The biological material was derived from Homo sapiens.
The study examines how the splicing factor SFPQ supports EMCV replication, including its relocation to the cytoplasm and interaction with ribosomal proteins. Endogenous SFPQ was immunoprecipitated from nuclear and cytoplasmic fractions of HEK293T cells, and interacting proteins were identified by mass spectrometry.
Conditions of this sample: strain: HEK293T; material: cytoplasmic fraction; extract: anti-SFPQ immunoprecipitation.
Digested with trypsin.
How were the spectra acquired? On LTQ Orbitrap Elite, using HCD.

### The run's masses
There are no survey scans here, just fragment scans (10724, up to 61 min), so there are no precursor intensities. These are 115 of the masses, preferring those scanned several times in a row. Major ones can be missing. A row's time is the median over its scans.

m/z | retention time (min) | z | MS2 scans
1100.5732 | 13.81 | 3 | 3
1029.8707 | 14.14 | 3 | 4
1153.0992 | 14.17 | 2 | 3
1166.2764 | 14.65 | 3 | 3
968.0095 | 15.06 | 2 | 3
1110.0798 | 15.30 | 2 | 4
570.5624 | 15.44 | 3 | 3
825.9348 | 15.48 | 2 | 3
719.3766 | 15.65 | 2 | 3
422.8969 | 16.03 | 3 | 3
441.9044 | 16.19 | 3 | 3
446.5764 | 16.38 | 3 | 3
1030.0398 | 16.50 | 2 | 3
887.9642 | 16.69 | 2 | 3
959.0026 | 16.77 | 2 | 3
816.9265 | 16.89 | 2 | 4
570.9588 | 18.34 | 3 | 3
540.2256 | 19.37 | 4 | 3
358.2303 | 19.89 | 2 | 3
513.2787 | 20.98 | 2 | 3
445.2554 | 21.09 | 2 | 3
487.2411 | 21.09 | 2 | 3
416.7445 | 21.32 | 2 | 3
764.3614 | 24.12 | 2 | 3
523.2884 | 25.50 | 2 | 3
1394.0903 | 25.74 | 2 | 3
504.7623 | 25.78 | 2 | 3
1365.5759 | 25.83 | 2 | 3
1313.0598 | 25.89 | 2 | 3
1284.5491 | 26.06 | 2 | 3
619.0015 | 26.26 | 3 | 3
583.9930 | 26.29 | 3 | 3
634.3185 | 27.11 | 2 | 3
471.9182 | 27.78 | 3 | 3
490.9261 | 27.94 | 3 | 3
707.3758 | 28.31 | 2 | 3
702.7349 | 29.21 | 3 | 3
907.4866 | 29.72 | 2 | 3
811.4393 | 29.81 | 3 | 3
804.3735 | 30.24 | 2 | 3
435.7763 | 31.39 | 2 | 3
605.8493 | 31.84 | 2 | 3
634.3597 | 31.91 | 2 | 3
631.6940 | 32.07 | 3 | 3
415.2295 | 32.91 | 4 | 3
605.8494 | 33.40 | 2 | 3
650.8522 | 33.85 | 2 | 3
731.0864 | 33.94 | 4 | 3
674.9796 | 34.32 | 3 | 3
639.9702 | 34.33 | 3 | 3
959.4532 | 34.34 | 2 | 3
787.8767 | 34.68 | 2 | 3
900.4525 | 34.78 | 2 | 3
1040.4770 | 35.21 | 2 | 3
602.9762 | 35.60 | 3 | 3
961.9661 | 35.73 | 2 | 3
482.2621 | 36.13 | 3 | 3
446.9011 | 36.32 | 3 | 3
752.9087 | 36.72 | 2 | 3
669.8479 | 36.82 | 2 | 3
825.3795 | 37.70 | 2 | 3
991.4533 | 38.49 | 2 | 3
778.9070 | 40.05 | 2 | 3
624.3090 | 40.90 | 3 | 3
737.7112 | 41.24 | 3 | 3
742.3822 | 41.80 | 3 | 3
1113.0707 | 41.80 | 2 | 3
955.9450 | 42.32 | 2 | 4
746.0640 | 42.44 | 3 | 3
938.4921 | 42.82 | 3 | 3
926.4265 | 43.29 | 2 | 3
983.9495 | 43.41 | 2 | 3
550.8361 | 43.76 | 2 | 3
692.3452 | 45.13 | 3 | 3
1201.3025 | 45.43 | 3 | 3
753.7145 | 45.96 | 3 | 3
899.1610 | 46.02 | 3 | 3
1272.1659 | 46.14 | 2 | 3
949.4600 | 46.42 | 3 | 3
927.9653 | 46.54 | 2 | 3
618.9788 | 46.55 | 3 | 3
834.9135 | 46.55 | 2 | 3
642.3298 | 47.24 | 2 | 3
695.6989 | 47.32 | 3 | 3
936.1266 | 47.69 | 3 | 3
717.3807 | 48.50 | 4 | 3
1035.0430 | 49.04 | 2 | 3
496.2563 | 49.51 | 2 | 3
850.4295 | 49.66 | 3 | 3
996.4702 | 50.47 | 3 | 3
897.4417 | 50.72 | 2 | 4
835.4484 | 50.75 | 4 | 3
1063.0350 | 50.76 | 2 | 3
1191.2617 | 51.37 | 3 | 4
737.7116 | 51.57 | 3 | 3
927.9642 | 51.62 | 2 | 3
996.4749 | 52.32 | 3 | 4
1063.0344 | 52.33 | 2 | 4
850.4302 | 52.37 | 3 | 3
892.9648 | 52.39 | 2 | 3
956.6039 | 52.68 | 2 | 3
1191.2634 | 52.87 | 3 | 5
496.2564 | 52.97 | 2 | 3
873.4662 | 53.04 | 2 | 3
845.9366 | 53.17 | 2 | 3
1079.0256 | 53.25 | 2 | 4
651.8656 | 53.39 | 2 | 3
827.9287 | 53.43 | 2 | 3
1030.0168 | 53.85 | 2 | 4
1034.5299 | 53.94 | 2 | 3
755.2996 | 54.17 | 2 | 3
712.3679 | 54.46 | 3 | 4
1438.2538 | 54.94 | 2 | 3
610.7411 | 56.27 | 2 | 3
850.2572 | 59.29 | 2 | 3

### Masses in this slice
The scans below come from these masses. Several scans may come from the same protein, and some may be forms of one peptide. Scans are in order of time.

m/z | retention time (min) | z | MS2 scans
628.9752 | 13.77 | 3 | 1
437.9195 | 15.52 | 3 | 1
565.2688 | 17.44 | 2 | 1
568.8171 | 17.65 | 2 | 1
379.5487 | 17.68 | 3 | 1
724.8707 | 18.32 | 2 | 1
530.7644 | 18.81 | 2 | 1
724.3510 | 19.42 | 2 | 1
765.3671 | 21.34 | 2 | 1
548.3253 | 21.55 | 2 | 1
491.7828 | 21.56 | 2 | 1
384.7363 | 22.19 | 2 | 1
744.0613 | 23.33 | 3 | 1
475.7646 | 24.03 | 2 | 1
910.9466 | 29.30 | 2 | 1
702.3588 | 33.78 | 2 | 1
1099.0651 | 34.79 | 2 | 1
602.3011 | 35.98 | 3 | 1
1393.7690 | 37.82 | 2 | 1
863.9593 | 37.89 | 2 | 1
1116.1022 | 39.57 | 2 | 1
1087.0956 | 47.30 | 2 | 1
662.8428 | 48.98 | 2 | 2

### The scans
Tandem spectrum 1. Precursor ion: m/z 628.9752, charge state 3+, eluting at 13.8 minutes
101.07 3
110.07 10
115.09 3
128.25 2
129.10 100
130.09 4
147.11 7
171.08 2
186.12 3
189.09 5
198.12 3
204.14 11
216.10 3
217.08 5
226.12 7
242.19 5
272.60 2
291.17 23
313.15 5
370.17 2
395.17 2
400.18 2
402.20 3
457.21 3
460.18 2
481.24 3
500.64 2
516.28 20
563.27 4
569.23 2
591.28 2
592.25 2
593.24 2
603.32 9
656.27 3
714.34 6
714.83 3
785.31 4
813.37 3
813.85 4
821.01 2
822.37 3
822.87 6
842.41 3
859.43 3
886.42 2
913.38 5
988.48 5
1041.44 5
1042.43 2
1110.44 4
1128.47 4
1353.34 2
Explained peaks: 147.11 (y1), 204.14 (y2), 291.17 (y3), 516.28 (y5), 603.32 (y6), 859.43 (y8), 988.48 (y9), 563.27 (y10 2+), 714.34 (y13 2+), 822.37 (y15 2+), 886.42 (y16 2+), 591.28 (y16 3+), 242.19 (b2), 129.10 (y1-H2O), 130.09 (y1-NH3), 186.12 (y2-H2O), 402.20 (y4-NH3), 842.41 (y8-NH3), 813.37 (y15-H2O 2+), 813.85 (y15-NH3 2+), 313.15 (int. QSP), 370.17 (int. PQSG), 395.17 (int. HEQ), 400.18 (int. SPQS), 101.07 (Imm-Q), 110.07 (Imm-H), 822.87 (y15 2+ iso1)
Proposed sequence: IKSESTNHEQQSPQSGK (99%)

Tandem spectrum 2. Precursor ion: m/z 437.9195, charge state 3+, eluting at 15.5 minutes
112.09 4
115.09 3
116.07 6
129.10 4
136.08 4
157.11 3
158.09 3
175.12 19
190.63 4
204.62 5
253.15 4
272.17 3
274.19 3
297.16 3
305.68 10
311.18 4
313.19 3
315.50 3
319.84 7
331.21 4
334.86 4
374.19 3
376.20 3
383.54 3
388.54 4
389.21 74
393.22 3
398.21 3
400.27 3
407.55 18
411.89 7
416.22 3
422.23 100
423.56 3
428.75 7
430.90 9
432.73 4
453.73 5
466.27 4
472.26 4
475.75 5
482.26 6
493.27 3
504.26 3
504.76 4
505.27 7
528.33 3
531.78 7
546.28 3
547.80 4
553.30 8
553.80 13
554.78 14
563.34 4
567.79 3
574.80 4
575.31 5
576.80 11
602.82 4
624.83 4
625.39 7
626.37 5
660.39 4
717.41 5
Explained peaks: 175.12 (y1), 272.17 (y2), 400.27 (y3), 528.33 (y4), 625.39 (y5), 313.19 (y5 2+), 157.11 (y1-H2O), 158.09 (y1-NH3), 112.09 (Imm-R-NH3)
Proposed sequence: KQ(+0.98)QTTVPQKPR (25%); alternatively KQQ(+0.98)TTVPQKPR (10%); alternatively something unlisted (65%)

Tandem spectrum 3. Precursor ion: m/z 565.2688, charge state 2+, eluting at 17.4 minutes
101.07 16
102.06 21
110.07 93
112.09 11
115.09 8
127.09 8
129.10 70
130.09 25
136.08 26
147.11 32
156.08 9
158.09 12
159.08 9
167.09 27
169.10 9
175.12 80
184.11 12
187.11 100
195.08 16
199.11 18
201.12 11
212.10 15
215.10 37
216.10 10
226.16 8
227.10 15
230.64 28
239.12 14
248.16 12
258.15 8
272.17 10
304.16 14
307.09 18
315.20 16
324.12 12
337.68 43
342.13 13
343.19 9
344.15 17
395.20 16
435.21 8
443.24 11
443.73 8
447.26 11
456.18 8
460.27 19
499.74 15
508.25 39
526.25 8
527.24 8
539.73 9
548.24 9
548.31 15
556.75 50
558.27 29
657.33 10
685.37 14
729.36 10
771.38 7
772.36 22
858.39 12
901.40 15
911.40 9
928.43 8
Explained peaks: 175.12 (y1), 304.16 (y2), 460.27 (y3), 337.68 (y5 2+), 395.20 (y6 2+), 508.25 (y8 2+), 212.10 (b2), 456.18 (b4), 158.09 (y1-NH3), 443.24 (y3-NH3), 558.27 (y4-NH3), 657.33 (y5-NH3), 771.38 (y6-H2O), 772.36 (y6-NH3), 901.40 (y7-NH3), 499.74 (y8-NH3 2+), 195.08 (b2-NH3), 324.12 (b3-NH3), 184.11 (a2), 556.75 (parent-NH3 2+), 342.13 (int. PED), 344.15 (int. EDV), 102.06 (Imm-E), 112.09 (Imm-R-NH3)
Proposed sequence: NPEDVDRER (99%)

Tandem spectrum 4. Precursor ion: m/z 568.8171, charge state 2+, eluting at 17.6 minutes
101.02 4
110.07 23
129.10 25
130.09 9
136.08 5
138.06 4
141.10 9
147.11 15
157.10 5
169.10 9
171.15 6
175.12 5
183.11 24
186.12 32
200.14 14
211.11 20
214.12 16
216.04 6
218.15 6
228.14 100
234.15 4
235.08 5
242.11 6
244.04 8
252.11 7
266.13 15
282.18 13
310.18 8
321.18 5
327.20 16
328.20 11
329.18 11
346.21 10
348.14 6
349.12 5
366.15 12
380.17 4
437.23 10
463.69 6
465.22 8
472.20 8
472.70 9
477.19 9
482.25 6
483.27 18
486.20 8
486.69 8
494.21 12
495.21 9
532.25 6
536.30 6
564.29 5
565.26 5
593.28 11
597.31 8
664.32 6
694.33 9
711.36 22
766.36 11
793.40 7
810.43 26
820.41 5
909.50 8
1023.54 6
Explained peaks: 147.11 (y1), 218.15 (y2), 346.21 (y3), 483.27 (y4), 597.31 (y5), 711.36 (y6), 810.43 (y7), 909.50 (y8), 1023.54 (y9), 228.14 (b2), 327.20 (b3), 129.10 (y1-H2O), 130.09 (y1-NH3), 328.20 (y3-H2O), 329.18 (y3-NH3), 694.33 (y6-NH3), 793.40 (y7-NH3), 211.11 (b2-NH3), 310.18 (b3-NH3), 200.14 (a2), 186.12 (int. NV-CO), 214.12 (int. NV), 252.11 (int. NH), 266.13 (int. HQ), 366.15 (int. NNH), 465.22 (int. VNNH), 494.21 (int. NNHQ), 110.07 (Imm-H)
Proposed sequence: INVVNNHQAK (99%)

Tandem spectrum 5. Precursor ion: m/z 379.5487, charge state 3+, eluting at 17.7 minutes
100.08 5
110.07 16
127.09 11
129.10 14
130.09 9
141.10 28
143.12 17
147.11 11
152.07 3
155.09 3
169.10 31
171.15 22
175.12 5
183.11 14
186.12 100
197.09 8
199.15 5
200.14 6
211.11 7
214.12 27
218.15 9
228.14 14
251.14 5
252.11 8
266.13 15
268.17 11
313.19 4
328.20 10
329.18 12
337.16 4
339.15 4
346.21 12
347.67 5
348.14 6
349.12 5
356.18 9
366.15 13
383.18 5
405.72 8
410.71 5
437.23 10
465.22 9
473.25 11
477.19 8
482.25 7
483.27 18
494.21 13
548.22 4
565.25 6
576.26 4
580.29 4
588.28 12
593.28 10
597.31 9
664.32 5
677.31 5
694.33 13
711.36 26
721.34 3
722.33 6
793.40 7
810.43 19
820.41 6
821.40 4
Same neutral mass as scan 4, at another charge and at about the same time. Recurring here: that scan's b2, y1, y2, y3, y4, y5, y6 and y7.
Explained peaks: 147.11 (y1), 218.15 (y2), 346.21 (y3), 483.27 (y4), 597.31 (y5), 711.36 (y6), 356.18 (y6 2+), 810.43 (y7), 405.72 (y7 2+), 228.14 (b2), 129.10 (y1-H2O), 130.09 (y1-NH3), 328.20 (y3-H2O), 329.18 (y3-NH3), 580.29 (y5-NH3), 694.33 (y6-NH3), 347.67 (y6-NH3 2+), 793.40 (y7-NH3), 211.11 (b2-NH3), 200.14 (a2), 313.19 (int. NVV), 337.16 (int. HQA), 366.15 (int. NNH), 494.21 (int. NNHQ), 110.07 (Imm-H)
Proposed sequence: INVVNNHQAK (90%)

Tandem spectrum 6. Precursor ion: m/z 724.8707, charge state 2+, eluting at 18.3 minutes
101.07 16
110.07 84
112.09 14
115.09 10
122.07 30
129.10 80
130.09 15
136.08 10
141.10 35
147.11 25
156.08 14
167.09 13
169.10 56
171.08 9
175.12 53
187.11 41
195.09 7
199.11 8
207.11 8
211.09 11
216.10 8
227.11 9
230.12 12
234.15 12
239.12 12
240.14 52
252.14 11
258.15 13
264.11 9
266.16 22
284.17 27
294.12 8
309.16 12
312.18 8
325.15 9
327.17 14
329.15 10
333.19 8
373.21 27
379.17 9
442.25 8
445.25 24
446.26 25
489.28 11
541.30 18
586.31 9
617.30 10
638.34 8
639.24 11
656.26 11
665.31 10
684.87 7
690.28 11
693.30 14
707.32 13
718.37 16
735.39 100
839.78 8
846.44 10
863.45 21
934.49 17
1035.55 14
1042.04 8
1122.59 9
Explained peaks: 175.12 (y1), 312.18 (y2), 638.34 (y5), 735.39 (y6), 863.45 (y7), 934.49 (y8), 1035.55 (y9), 1122.59 (y10), 169.10 (b2), 240.14 (b3), 327.17 (b4), 718.37 (y6-NH3), 846.44 (y7-NH3), 309.16 (b4-H2O), 141.10 (a2), 199.11 (int. PT), 230.12 (int. TQ), 101.07 (Imm-Q), 110.07 (Imm-H), 112.09 (Imm-R-NH3)
Proposed sequence: PAASSTAQPPTQHR (99%)

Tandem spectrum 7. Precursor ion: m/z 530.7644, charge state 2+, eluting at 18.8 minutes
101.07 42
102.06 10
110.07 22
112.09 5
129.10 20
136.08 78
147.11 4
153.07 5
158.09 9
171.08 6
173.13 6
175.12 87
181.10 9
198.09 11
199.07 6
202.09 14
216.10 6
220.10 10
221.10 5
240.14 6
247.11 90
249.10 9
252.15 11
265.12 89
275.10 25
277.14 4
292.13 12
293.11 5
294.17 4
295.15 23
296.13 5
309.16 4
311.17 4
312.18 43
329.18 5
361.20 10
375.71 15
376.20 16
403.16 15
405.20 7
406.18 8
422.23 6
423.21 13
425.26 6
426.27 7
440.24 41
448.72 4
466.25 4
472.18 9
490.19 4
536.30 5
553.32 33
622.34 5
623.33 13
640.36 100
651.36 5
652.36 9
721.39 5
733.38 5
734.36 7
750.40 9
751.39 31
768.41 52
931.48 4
Explained peaks: 175.12 (y1), 312.18 (y2), 440.24 (y3), 553.32 (y4), 640.36 (y5), 768.41 (y6), 931.48 (y7), 466.25 (y7 2+), 293.11 (b2), 158.09 (y1-NH3), 294.17 (y2-H2O), 295.15 (y2-NH3), 422.23 (y3-H2O), 423.21 (y3-NH3), 536.30 (y4-NH3), 622.34 (y5-H2O), 623.33 (y5-NH3), 750.40 (y6-H2O), 751.39 (y6-NH3), 375.71 (y6-H2O 2+), 376.20 (y6-NH3 2+), 275.10 (b2-H2O), 403.16 (b3-H2O), 490.19 (b4-H2O), 102.06 (a1), 265.12 (a2), 198.09 (int. QS-H2O), 216.10 (int. QS), 292.13 (int. YQ), 311.17 (int. QSL-H2O), 329.18 (int. QSL), 101.07 (Imm-Q), 110.07 (Imm-H), 112.09 (Imm-R-NH3), 136.08 (Imm-Y)
Proposed sequence: EYQSLQHR (99%)

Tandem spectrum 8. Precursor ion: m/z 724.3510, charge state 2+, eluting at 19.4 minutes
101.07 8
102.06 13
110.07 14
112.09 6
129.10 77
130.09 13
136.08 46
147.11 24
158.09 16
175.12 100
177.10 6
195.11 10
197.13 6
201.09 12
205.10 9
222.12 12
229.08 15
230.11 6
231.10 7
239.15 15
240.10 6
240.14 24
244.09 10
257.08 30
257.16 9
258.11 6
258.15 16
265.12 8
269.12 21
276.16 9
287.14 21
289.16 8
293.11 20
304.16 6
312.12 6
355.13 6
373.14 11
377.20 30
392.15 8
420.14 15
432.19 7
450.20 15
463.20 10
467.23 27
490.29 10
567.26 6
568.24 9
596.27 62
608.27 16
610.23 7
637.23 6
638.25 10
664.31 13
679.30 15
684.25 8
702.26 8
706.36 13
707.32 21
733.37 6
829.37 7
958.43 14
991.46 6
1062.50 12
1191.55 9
Explained peaks: 147.11 (y1), 276.16 (y2), 377.20 (y3), 490.29 (y4), 733.37 (y6), 991.46 (y8), 1062.50 (y9), 1191.55 (y10), 596.27 (y10 2+), 257.16 (b2), 829.37 (b7), 958.43 (b8), 129.10 (y1-H2O), 130.09 (y1-NH3), 258.15 (y2-H2O), 239.15 (b2-H2O), 240.14 (b2-NH3), 355.13 (int. EEN-H2O), 373.14 (int. EEN), 101.07 (Imm-Q), 102.06 (Imm-E)
Proposed sequence: KQEAEENEITEK (99%)

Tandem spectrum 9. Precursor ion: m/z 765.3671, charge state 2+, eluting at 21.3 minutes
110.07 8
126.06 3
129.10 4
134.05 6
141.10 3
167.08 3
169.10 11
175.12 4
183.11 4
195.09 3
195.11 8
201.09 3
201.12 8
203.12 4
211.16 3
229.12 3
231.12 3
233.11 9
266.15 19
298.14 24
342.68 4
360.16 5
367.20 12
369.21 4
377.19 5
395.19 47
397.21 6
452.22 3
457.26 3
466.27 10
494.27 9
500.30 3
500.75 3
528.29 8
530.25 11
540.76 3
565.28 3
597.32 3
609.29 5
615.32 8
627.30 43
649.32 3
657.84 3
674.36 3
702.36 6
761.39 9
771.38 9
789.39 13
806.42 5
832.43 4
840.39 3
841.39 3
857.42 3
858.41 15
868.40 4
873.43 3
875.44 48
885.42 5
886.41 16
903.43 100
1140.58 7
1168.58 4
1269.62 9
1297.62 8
Explained peaks: 134.05 (y1), 233.11 (y2), 530.25 (y5), 627.30 (y6), 457.26 (b4), 528.29 (b5), 615.32 (b6), 702.36 (b7), 789.39 (b8), 395.19 (b8 2+), 903.43 (b9), 452.22 (b9 2+), 500.75 (b10 2+), 1168.58 (b12), 1297.62 (b13), 649.32 (b13 2+), 609.29 (y6-H2O), 597.32 (b6-H2O), 342.68 (b7-H2O 2+), 771.38 (b8-H2O), 885.42 (b9-H2O), 886.41 (b9-NH3), 540.76 (b11-NH3 2+), 500.30 (a5), 674.36 (a7), 761.39 (a8), 875.44 (a9), 1140.58 (a12), 1269.62 (a13), 141.10 (int. PA-CO), 169.10 (int. PA), 195.11 (int. PP), 201.09 (int. AE), 201.12 (int. EV-CO), 229.12 (int. EV), 266.15 (int. PPA), 298.14 (int. PAE), 397.21 (int. PAEV), 494.27 (int. PPAEV)
Proposed sequence: RVNSASSSNPPAEVD (99%)

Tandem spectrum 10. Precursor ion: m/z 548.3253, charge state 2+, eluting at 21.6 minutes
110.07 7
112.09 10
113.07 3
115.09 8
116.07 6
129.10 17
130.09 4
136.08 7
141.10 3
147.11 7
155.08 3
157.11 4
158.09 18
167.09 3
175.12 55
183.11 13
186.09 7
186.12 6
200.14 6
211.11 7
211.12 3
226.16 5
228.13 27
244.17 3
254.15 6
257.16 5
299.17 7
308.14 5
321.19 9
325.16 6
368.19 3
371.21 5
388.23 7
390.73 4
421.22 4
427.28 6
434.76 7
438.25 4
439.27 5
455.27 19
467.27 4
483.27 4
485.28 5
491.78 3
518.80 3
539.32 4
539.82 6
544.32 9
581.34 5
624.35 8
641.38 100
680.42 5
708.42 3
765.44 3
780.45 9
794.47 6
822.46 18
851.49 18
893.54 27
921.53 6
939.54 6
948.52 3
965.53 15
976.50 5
Explained peaks: 175.12 (y1), 388.23 (y4), 544.32 (y6), 641.38 (y7), 321.19 (y7 2+), 434.76 (y9 2+), 491.78 (y10 2+), 228.13 (b2), 299.17 (b3), 455.27 (b4), 708.42 (b7), 765.44 (b8), 822.46 (b9), 921.53 (b10), 157.11 (y1-H2O), 158.09 (y1-NH3), 257.16 (y2-NH3), 371.21 (y4-NH3), 624.35 (y7-NH3), 780.45 (y8-NH3), 390.73 (y8-NH3 2+), 851.49 (y9-NH3), 965.53 (y10-NH3), 483.27 (y10-NH3 2+), 438.25 (b4-NH3), 200.14 (a2), 427.28 (a4), 680.42 (a7), 794.47 (a9), 893.54 (a10), 539.32 (parent-H2O 2+), 539.82 (parent-NH3 2+), 155.08 (int. PG), 186.09 (int. NA), 254.15 (int. PGV), 368.19 (int. PGVGG), 467.27 (int. PGVGGV), 112.09 (Imm-R-NH3)
Proposed sequence: LNARPGVGGVR (99%)

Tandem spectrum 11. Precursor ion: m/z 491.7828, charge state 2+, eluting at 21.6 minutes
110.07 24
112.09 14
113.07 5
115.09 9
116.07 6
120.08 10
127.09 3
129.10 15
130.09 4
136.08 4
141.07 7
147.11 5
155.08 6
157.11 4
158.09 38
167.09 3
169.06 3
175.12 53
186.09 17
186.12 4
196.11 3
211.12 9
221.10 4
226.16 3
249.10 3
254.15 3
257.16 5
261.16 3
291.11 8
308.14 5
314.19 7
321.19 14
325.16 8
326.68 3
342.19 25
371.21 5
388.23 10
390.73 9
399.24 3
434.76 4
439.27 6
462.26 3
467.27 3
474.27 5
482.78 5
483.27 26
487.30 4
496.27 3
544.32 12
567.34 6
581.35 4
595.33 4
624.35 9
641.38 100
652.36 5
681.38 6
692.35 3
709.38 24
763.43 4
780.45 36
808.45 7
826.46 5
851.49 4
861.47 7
Relative to scan 10, this peptide measures about 113.08 Da lighter. The peaks in common include that scan's y1, y4, y6, y7, y7 2+ and y9 2+. Shifted by that mass: that scan's b3 to 186.09 (b2 here), b4 to 342.19 (b3 here), b7 to 595.33 (b6 here), b8 to 652.36 (b7 here), b9 to 709.38 (b8 here).
Explained peaks: 175.12 (y1), 388.23 (y4), 487.30 (y5), 544.32 (y6), 641.38 (y7), 321.19 (y7 2+), 399.24 (y8 2+), 434.76 (y9 2+), 186.09 (b2), 342.19 (b3), 496.27 (b5), 595.33 (b6), 652.36 (b7), 326.68 (b7 2+), 709.38 (b8), 808.45 (b9), 157.11 (y1-H2O), 257.16 (y2-NH3), 371.21 (y4-NH3), 624.35 (y7-NH3), 780.45 (y8-NH3), 390.73 (y8-NH3 2+), 851.49 (y9-NH3), 169.06 (b2-NH3), 325.16 (b3-NH3), 692.35 (b8-NH3), 158.09 (a2), 314.19 (a3), 567.34 (a6), 681.38 (a8), 482.78 (parent-H2O 2+), 483.27 (parent-NH3 2+), 127.09 (int. PG-CO), 155.08 (int. PG), 254.15 (int. PGV), 467.27 (int. PGVGGV), 112.09 (Imm-R-NH3)
Proposed sequence: NARPGVGGVR (99%)

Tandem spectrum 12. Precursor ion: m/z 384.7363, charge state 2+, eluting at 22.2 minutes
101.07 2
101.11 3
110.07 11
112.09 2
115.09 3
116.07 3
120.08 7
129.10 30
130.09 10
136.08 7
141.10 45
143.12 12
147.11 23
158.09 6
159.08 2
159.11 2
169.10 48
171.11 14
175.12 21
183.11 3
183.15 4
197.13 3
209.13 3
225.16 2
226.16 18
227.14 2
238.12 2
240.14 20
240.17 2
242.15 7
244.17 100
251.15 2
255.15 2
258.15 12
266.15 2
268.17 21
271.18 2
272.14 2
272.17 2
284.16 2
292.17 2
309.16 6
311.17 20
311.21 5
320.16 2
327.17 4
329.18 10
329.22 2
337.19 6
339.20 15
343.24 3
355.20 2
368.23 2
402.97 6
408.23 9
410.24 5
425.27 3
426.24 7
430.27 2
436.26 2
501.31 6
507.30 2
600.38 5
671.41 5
Explained peaks: 147.11 (y1), 244.17 (y2), 343.24 (y3), 430.27 (y4), 501.31 (y5), 600.38 (y6), 671.41 (y7), 169.10 (b2), 268.17 (b3), 339.20 (b4), 426.24 (b5), 129.10 (y1-H2O), 130.09 (y1-NH3), 226.16 (y2-H2O), 227.14 (y2-NH3), 242.15 (y5-H2O 2+), 408.23 (b5-H2O), 507.30 (b6-H2O), 141.10 (a2), 311.21 (a4), 143.12 (int. AV-CO), 159.08 (int. AS), 171.11 (int. AV), 197.13 (int. VP), 240.14 (int. VAS-H2O), 258.15 (int. VAS), 266.15 (int. SVP-H2O), 284.16 (int. SVP), 329.18 (int. AVAS), 355.20 (int. ASVP), 101.11 (Imm-K)
Proposed sequence: PAVASVPK (99%)

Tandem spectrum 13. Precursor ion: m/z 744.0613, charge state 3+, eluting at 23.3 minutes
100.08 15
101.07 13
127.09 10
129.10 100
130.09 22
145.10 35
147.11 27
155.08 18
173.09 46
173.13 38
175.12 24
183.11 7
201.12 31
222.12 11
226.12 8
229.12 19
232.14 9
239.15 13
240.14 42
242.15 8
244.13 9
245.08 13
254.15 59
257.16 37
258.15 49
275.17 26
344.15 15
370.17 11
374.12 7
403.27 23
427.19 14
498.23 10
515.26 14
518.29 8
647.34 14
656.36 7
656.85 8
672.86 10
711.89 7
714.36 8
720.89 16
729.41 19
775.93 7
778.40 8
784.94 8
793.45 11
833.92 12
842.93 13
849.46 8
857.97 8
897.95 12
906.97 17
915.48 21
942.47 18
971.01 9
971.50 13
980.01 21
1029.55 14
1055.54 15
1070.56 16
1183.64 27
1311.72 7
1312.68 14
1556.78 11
Explained peaks: 147.11 (y1), 275.17 (y2), 518.29 (y4), 245.08 (b2), 129.10 (y1-H2O), 130.09 (y1-NH3), 257.16 (y2-H2O), 258.15 (y2-NH3), 101.07 (Imm-Q)
Proposed sequence: DEKELLHFSIEQEIKDQK selected as M+1 (60%); alternatively something unlisted (40%)

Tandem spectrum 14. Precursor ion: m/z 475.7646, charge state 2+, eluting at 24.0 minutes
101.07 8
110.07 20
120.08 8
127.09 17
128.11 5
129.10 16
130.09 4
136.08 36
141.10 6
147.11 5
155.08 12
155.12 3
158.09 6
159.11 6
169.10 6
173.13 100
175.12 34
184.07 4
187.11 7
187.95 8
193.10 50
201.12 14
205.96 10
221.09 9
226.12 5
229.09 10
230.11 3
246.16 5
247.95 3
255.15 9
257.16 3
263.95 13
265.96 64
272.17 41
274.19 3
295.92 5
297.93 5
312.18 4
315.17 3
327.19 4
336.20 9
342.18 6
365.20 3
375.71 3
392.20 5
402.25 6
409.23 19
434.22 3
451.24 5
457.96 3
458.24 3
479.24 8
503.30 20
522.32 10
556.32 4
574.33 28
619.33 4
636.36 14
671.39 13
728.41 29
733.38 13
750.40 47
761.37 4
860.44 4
Explained peaks: 175.12 (y1), 272.17 (y2), 409.23 (y3), 522.32 (y4), 636.36 (y5), 750.40 (y6), 375.71 (y6 2+), 201.12 (b2), 315.17 (b3), 158.09 (y1-NH3), 255.15 (y2-NH3), 392.20 (y3-NH3), 619.33 (y5-NH3), 733.38 (y6-NH3), 173.13 (a2), 229.09 (int. NN), 342.18 (int. NNL), 365.20 (int. NLH), 479.24 (int. NNLH), 110.07 (Imm-H)
Proposed sequence: TVNNLHPR (99%)

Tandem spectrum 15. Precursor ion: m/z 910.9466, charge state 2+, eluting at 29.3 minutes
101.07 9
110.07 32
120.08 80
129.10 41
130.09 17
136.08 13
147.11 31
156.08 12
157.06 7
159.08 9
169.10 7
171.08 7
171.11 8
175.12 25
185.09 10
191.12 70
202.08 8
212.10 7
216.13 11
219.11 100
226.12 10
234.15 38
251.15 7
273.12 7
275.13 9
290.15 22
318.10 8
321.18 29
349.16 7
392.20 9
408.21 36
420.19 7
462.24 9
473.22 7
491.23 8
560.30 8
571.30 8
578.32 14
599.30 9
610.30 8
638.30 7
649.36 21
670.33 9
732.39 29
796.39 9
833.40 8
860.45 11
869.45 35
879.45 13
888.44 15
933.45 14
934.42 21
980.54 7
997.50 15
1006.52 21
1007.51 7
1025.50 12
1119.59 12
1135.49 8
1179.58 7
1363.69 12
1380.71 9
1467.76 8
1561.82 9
Explained peaks: 147.11 (y1), 234.15 (y2), 321.18 (y3), 408.21 (y4), 578.32 (y6), 649.36 (y7), 796.39 (y8), 933.45 (y9), 219.11 (b2), 290.15 (b3), 491.23 (b6), 638.30 (b7), 888.44 (b9), 1025.50 (b10), 129.10 (y1-H2O), 130.09 (y1-NH3), 216.13 (y2-H2O), 732.39 (y8-CH4SO), 869.45 (y9-CH4SO), 1006.52 (y10-CH4SO), 1380.71 (y14-CH4SO), 473.22 (b6-H2O), 1179.58 (b12-CH4SO), 191.12 (a2), 610.30 (a7), 860.45 (a9), 997.50 (a10), 159.08 (int. AS), 171.11 (int. GL), 202.08 (int. SGG), 251.15 (int. LH), 273.12 (int. ASGG), 275.13 (int. HH), 110.07 (Imm-H), 120.08 (Imm-F)
Proposed sequence: FAASGGFLHHM(+15.99)AGLSSSK (99%)

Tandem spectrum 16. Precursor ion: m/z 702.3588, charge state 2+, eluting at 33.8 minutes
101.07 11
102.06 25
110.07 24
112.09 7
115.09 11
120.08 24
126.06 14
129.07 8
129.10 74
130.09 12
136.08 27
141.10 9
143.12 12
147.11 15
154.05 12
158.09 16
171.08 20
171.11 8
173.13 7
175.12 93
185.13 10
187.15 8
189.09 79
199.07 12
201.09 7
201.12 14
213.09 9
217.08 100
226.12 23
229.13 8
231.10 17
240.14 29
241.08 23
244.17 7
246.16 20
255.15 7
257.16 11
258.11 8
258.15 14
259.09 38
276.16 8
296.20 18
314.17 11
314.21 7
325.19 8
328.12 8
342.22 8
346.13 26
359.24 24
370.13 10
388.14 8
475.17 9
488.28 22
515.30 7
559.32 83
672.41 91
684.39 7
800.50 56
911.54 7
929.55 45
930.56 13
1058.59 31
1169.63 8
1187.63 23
Explained peaks: 175.12 (y1), 246.16 (y2), 359.24 (y3), 488.28 (y4), 559.32 (y5), 672.41 (y6), 800.50 (y7), 929.55 (y8), 1058.59 (y9), 1187.63 (y10), 217.08 (b2), 346.13 (b3), 475.17 (b4), 158.09 (y1-NH3), 229.13 (y2-NH3), 342.22 (y3-NH3), 911.54 (y8-H2O), 1169.63 (y10-H2O), 199.07 (b2-H2O), 328.12 (b3-H2O), 189.09 (a2), 185.13 (int. LA), 201.09 (int. AE), 231.10 (int. EE-CO), 240.14 (int. EK-H2O), 241.08 (int. EE-H2O), 258.15 (int. EK), 259.09 (int. EE), 314.17 (int. LAE), 370.13 (int. EEE-H2O), 388.14 (int. EEE), 102.06 (Imm-E), 112.09 (Imm-R-NH3)
Proposed sequence: SEEEEKLAELAR (99%)

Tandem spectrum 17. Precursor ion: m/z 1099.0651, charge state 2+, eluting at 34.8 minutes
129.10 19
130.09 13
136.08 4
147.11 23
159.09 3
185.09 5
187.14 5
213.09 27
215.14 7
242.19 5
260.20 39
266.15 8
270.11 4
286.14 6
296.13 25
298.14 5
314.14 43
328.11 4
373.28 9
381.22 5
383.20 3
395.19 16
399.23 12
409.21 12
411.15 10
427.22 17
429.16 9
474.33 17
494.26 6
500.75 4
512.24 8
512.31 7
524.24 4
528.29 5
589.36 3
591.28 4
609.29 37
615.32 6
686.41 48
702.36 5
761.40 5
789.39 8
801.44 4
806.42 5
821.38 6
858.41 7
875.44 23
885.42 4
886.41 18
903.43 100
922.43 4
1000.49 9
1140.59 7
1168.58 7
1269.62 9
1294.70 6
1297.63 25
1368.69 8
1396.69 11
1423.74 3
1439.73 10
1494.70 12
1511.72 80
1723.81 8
Relative to scan 9, the neutral mass is about 667.40 Da heavier. The peaks in common include scan 9's b5, b6, b7, b8, b9, b10 2+, b12 and b13. Shifted by that mass: scan 9's y1 to 801.44 (y7 here), y6 to 1294.70 (y12 here).
Explained peaks: 147.11 (y1), 260.20 (y2), 373.28 (y3), 474.33 (y4), 589.36 (y5), 686.41 (y6), 801.44 (y7), 1294.70 (y12), 528.29 (b5), 615.32 (b6), 702.36 (b7), 789.39 (b8), 903.43 (b9), 1000.49 (b10), 500.75 (b10 2+), 1168.58 (b12), 1297.63 (b13), 1396.69 (b14), 1511.72 (b15), 1723.81 (b17), 129.10 (y1-H2O), 130.09 (y1-NH3), 242.19 (y2-H2O), 885.42 (b9-H2O), 886.41 (b9-NH3), 1494.70 (b15-NH3), 761.40 (a8), 875.44 (a9), 1140.59 (a12), 1269.62 (a13), 185.09 (int. DP-CO), 187.14 (int. TI-CO), 213.09 (int. DP), 215.14 (int. TI), 266.15 (int. PPA), 296.13 (int. PDT-H2O), 298.14 (int. PAE), 314.14 (int. PDT), 395.19 (int. PPAE), 427.22 (int. PDTI), 429.16 (int. DPDT), 494.26 (int. PPAEV), 512.24 (int. PAEVD), 609.29 (int. PPAEVD)
Proposed sequence: RVNSASSSNPPAEVDPDTILK (99%)

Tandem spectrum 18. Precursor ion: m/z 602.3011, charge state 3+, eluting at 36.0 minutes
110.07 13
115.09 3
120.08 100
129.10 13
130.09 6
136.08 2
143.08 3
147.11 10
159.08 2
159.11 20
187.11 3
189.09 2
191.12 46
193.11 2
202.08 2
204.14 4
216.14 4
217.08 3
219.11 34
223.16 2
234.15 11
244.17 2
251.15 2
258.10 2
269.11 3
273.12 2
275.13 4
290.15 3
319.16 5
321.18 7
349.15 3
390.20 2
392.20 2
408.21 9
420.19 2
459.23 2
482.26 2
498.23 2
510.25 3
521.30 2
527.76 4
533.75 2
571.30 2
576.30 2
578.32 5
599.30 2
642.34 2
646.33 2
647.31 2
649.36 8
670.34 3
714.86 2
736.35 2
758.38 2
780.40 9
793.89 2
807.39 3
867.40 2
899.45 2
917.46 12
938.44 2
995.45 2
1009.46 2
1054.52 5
Against scan 15, this peptide measures about 16.00 Da lighter. The peaks in common include that scan's b2, b3, y1, y2, y4, y6 and y7. Shifted by that mass: that scan's y8 to 780.40, y9 to 917.46.
Explained peaks: 147.11 (y1), 234.15 (y2), 408.21 (y4), 521.30 (y5), 578.32 (y6), 649.36 (y7), 780.40 (y8), 917.46 (y9), 459.23 (y9 2+), 1054.52 (y10), 527.76 (y10 2+), 714.86 (y14 2+), 758.38 (y15 2+), 793.89 (y16 2+), 219.11 (b2), 290.15 (b3), 129.10 (y1-H2O), 130.09 (y1-NH3), 216.14 (y2-H2O), 390.20 (y4-H2O), 899.45 (y9-H2O), 191.12 (a2), 115.09 (int. AA-CO), 143.08 (int. AA), 159.08 (int. AS), 202.08 (int. SGG), 223.16 (int. LH-CO), 251.15 (int. LH), 269.11 (int. HM), 273.12 (int. ASGG), 275.13 (int. HH), 349.15 (int. SGGF), 110.07 (Imm-H), 120.08 (Imm-F)
Proposed sequence: FAASGGFLHHMAGLSSSK (99%)

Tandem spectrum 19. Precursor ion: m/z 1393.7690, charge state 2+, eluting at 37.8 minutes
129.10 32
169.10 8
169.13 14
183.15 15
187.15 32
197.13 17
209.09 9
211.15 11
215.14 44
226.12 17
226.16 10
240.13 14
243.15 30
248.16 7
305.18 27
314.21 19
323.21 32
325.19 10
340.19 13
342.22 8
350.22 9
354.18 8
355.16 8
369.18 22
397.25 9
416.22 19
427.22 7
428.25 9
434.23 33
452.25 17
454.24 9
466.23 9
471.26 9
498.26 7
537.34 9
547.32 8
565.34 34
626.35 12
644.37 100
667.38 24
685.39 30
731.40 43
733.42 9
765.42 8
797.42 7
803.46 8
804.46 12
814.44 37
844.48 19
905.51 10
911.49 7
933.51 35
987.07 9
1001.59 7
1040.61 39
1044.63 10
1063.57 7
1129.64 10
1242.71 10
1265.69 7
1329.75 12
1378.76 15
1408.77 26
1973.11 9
Explained peaks: 248.16 (y2), 305.18 (y3), 434.23 (y4), 547.32 (y5), 644.37 (y6), 731.40 (y7), 844.48 (y8), 1040.61 (y10), 1408.77 (y14), 1973.11 (y19), 987.07 (y19 2+), 215.14 (b2), 314.21 (b3), 428.25 (b4), 685.39 (b6), 814.44 (b7), 911.49 (b8), 1265.69 (b11), 1378.76 (b12), 129.10 (y1-H2O), 416.22 (y4-H2O), 626.35 (y6-H2O), 197.13 (b2-H2O), 667.38 (b6-H2O), 797.42 (b7-NH3), 765.42 (b14-NH3 2+), 1063.57 (b20-NH3 2+), 187.15 (a2), 169.10 (int. PA), 183.15 (int. LP-CO), 211.15 (int. LP), 226.16 (int. PK), 240.13 (int. PAA), 243.15 (int. NK), 323.21 (int. PPK), 340.19 (int. ELP), 342.22 (int. VNK), 369.18 (int. PAAE), 427.22 (int. SPLE), 452.25 (int. EPPK), 466.23 (int. PAAEP), 471.26 (int. VNKE), 498.26 (int. PLEGT), 565.34 (int. PPKEL)
Proposed sequence: TLVNKEEPPKELPAAEPVLSPLEGTK (99%)

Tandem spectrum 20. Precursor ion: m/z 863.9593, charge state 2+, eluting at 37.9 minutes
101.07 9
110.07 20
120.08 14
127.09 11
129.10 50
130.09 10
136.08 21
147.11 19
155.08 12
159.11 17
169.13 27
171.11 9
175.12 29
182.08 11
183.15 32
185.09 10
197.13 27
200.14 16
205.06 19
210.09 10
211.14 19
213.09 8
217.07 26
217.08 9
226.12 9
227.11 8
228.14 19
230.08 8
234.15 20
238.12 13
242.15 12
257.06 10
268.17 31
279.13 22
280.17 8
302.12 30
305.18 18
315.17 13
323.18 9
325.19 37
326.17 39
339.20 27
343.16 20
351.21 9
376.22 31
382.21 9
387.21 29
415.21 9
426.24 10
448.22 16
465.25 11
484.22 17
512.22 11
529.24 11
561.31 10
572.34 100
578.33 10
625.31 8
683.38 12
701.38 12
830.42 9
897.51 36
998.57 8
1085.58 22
Explained peaks: 147.11 (y1), 234.15 (y2), 305.18 (y3), 376.22 (y4), 572.34 (y6), 701.38 (y7), 897.51 (y9), 998.57 (y10), 1085.58 (y11), 205.06 (b2), 302.12 (b3), 415.21 (b4), 529.24 (b5), 830.42 (b8), 129.10 (y1-H2O), 130.09 (y1-NH3), 683.38 (y7-H2O), 238.12 (b3-CH4SO), 351.21 (b4-CH4SO), 465.25 (b5-CH4SO), 512.22 (b5-NH3), 578.33 (b6-CH4SO), 625.31 (b6-NH3), 387.21 (a4), 242.15 (int. VAA), 268.17 (int. GPL), 315.17 (int. NIS), 325.19 (int. PLN), 326.17 (int. PVE), 339.20 (int. PVAA), 382.21 (int. GPLN), 426.24 (int. PVAAS)
Proposed sequence: M(+15.99)GPLNISTPVEPVAASK (99%)

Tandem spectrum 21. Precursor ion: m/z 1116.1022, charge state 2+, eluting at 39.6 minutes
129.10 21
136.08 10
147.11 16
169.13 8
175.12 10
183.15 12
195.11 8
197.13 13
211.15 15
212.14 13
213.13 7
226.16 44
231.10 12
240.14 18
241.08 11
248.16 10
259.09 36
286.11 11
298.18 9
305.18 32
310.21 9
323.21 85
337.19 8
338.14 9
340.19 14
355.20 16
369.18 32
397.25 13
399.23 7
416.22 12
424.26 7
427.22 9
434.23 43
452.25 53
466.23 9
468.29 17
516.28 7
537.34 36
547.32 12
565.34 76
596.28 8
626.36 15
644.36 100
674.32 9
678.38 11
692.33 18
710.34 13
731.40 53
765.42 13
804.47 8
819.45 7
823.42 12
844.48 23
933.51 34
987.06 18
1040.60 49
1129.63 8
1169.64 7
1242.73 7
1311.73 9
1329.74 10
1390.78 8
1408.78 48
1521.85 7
Compared with scan 19, this peptide measures about 555.33 Da lighter. The peaks in common include scan 19's y3, y5, y6, y7, y8, y10, y14 and y19 2+. Moved by the same mass: scan 19's b12 to 823.42 (b7 here).
Explained peaks: 147.11 (y1), 248.16 (y2), 305.18 (y3), 547.32 (y5), 644.36 (y6), 731.40 (y7), 844.48 (y8), 1040.60 (y10), 1169.64 (y11), 1311.73 (y13), 1408.78 (y14), 1521.85 (y15), 987.06 (y19 2+), 259.09 (b2), 710.34 (b6), 823.42 (b7), 129.10 (y1-H2O), 416.22 (y4-H2O), 626.36 (y6-H2O), 241.08 (b2-H2O), 338.14 (b3-H2O), 692.33 (b6-H2O), 231.10 (a2), 169.13 (int. PV-CO), 183.15 (int. LP-CO), 195.11 (int. PP), 197.13 (int. PV), 211.15 (int. LP), 226.16 (int. PK), 240.14 (int. PAA), 298.18 (int. LSP), 310.21 (int. PVL), 323.21 (int. PPK), 337.19 (int. PKE-H2O), 340.19 (int. ELP), 355.20 (int. PKE), 369.18 (int. PAAE), 427.22 (int. SPLE), 452.25 (int. EPPK), 466.23 (int. PAAEP), 468.29 (int. PKEL), 565.34 (int. PPKEL)
Proposed sequence: EEPPKELPAAEPVLSPLEGTK (99%)

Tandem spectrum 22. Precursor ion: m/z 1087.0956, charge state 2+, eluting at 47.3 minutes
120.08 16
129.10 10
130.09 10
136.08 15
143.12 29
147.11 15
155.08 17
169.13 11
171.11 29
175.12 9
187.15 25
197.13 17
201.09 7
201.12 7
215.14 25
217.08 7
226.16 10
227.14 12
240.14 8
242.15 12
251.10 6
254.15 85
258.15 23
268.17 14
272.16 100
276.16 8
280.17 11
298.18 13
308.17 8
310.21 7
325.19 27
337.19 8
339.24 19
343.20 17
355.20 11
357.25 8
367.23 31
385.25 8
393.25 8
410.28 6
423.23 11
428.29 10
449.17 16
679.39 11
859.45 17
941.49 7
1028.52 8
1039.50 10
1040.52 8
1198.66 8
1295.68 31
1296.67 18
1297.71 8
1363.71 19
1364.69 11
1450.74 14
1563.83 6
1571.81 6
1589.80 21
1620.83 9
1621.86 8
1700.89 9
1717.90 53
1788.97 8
Explained peaks: 147.11 (y1), 276.16 (y2), 423.23 (y3), 1039.50 (y9), 1363.71 (y12), 1450.74 (y13), 1563.83 (y14), 1620.83 (y15), 1717.90 (y16), 859.45 (y16 2+), 171.11 (b2), 272.16 (b3), 385.25 (b4), 129.10 (y1-H2O), 130.09 (y1-NH3), 258.15 (y2-H2O), 1700.89 (y16-NH3), 254.15 (b3-H2O), 367.23 (b4-H2O), 143.12 (a2), 357.25 (a4), 155.08 (int. PG), 187.15 (int. LT-CO), 197.13 (int. LT-H2O), 201.12 (int. LS), 215.14 (int. LT), 268.17 (int. PGL), 280.17 (int. LSP-H2O), 298.18 (int. LSP), 355.20 (int. PGLS), 120.08 (Imm-F)
Proposed sequence: GLTLAPGLSPARPLFGSDFEK (99%)

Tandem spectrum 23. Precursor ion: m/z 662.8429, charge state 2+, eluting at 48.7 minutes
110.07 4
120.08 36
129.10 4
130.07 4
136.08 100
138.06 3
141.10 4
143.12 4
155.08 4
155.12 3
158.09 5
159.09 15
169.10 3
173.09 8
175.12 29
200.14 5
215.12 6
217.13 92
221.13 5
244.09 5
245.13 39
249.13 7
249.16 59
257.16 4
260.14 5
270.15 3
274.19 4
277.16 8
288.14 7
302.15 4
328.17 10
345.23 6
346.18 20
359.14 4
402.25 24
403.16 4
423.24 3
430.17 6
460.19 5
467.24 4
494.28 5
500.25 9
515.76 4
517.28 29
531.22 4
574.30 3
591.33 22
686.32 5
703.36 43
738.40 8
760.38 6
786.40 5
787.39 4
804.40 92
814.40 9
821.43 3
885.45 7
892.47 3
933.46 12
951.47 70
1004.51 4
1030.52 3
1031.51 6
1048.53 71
Explained peaks: 175.12 (y1), 274.19 (y2), 345.23 (y3), 517.28 (y4), 703.36 (y5), 804.40 (y6), 951.47 (y7), 1048.53 (y8), 277.16 (b2), 158.09 (y1-NH3), 257.16 (y2-NH3), 500.25 (y4-NH3), 786.40 (y6-H2O), 933.46 (y7-H2O), 467.24 (y7-H2O 2+), 1030.52 (y8-H2O), 515.76 (y8-H2O 2+), 249.16 (a2), 217.13 (int. PF-CO), 221.13 (int. FT-CO), 244.09 (int. D(+57.02)A), 245.13 (int. PF), 249.13 (int. FT), 260.14 (int. TW-CO), 288.14 (int. TW), 328.17 (int. PFT-H2O), 346.18 (int. PFT), 359.14 (int. WD(+57.02)), 430.17 (int. WD(+57.02)A), 460.19 (int. TWD(+57.02)), 531.22 (int. TWD(+57.02)A), 120.08 (Imm-F), 136.08 (Imm-Y), 159.09 (Imm-W)
Proposed sequence: LYPFTWD(+57.02)AVR (70%); alternatively something unlisted (30%)

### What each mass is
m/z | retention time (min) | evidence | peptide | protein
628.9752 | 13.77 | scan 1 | IKSESTNHEQQSPQSGK | USP8
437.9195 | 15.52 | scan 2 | KQ(+0.98)QTTVPQKPR (only a guess) | POLDIP3, if the peptide is right
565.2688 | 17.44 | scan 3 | NPEDVDRER | CSNK1E
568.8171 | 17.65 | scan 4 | INVVNNHQAK | POLDIP3
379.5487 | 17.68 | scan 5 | INVVNNHQAK | POLDIP3
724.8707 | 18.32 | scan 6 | PAASSTAQPPTQHR | IRF2BP1
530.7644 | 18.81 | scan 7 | EYQSLQHR | RCOR3
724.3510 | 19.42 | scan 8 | KQEAEENEITEK | USP8
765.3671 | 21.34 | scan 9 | RVNSASSSNPPAEVD | POLDIP3
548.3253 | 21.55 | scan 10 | LNARPGVGGVR | POLDIP3
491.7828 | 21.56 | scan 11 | NARPGVGGVR | POLDIP3
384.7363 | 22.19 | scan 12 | PAVASVPK | USP8
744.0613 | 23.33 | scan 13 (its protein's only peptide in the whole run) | DEKELLHFSIEQEIKDQK selected as M+1 (uncertain) | UACA, if the peptide is right (rests on one peptide)
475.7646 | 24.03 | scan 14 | TVNNLHPR | POLDIP3
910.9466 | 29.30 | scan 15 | FAASGGFLHHM(+15.99)AGLSSSK | POLDIP3
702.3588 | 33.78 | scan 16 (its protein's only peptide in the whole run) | SEEEEKLAELAR | HAUS7 (rests on one peptide)
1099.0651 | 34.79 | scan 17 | RVNSASSSNPPAEVDPDTILK | POLDIP3
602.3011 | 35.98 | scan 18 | FAASGGFLHHMAGLSSSK | POLDIP3
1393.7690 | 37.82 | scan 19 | TLVNKEEPPKELPAAEPVLSPLEGTK | POLDIP3
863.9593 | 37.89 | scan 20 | M(+15.99)GPLNISTPVEPVAASK | USP8
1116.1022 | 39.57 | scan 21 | EEPPKELPAAEPVLSPLEGTK | POLDIP3
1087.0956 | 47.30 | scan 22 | GLTLAPGLSPARPLFGSDFEK | IRF2BP1
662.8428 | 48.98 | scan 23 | LYPFTWD(+57.02)AVR (uncertain) | malE, if the peptide is right

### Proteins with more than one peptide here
- Scans 1, 8, 12 and 20: 4 peptides of Ubiquitin carboxyl-terminal hydrolase 8 (USP8, P40818). These scans cover residues 2-9, 372-388, 423-439 and 506-517 of its 1118 residues.
- Scans 4, 5, 9, 10, 11, 14, 15, 17, 18, 19 and 21: 9 peptides of Polymerase delta-interacting protein 3 (POLDIP3, Q9BY77). These scans cover residues 21-31, 169-178, 201-218, 256-281, 283-290 and 380-400 of its 421 residues. Scan 2 may belong here too.
- Scans 6 and 22: 2 peptides of Interferon regulatory factor 2-binding protein 1 (IRF2BP1, Q8IU81). These scans cover residues 178-198 and 454-467 of its 584 residues.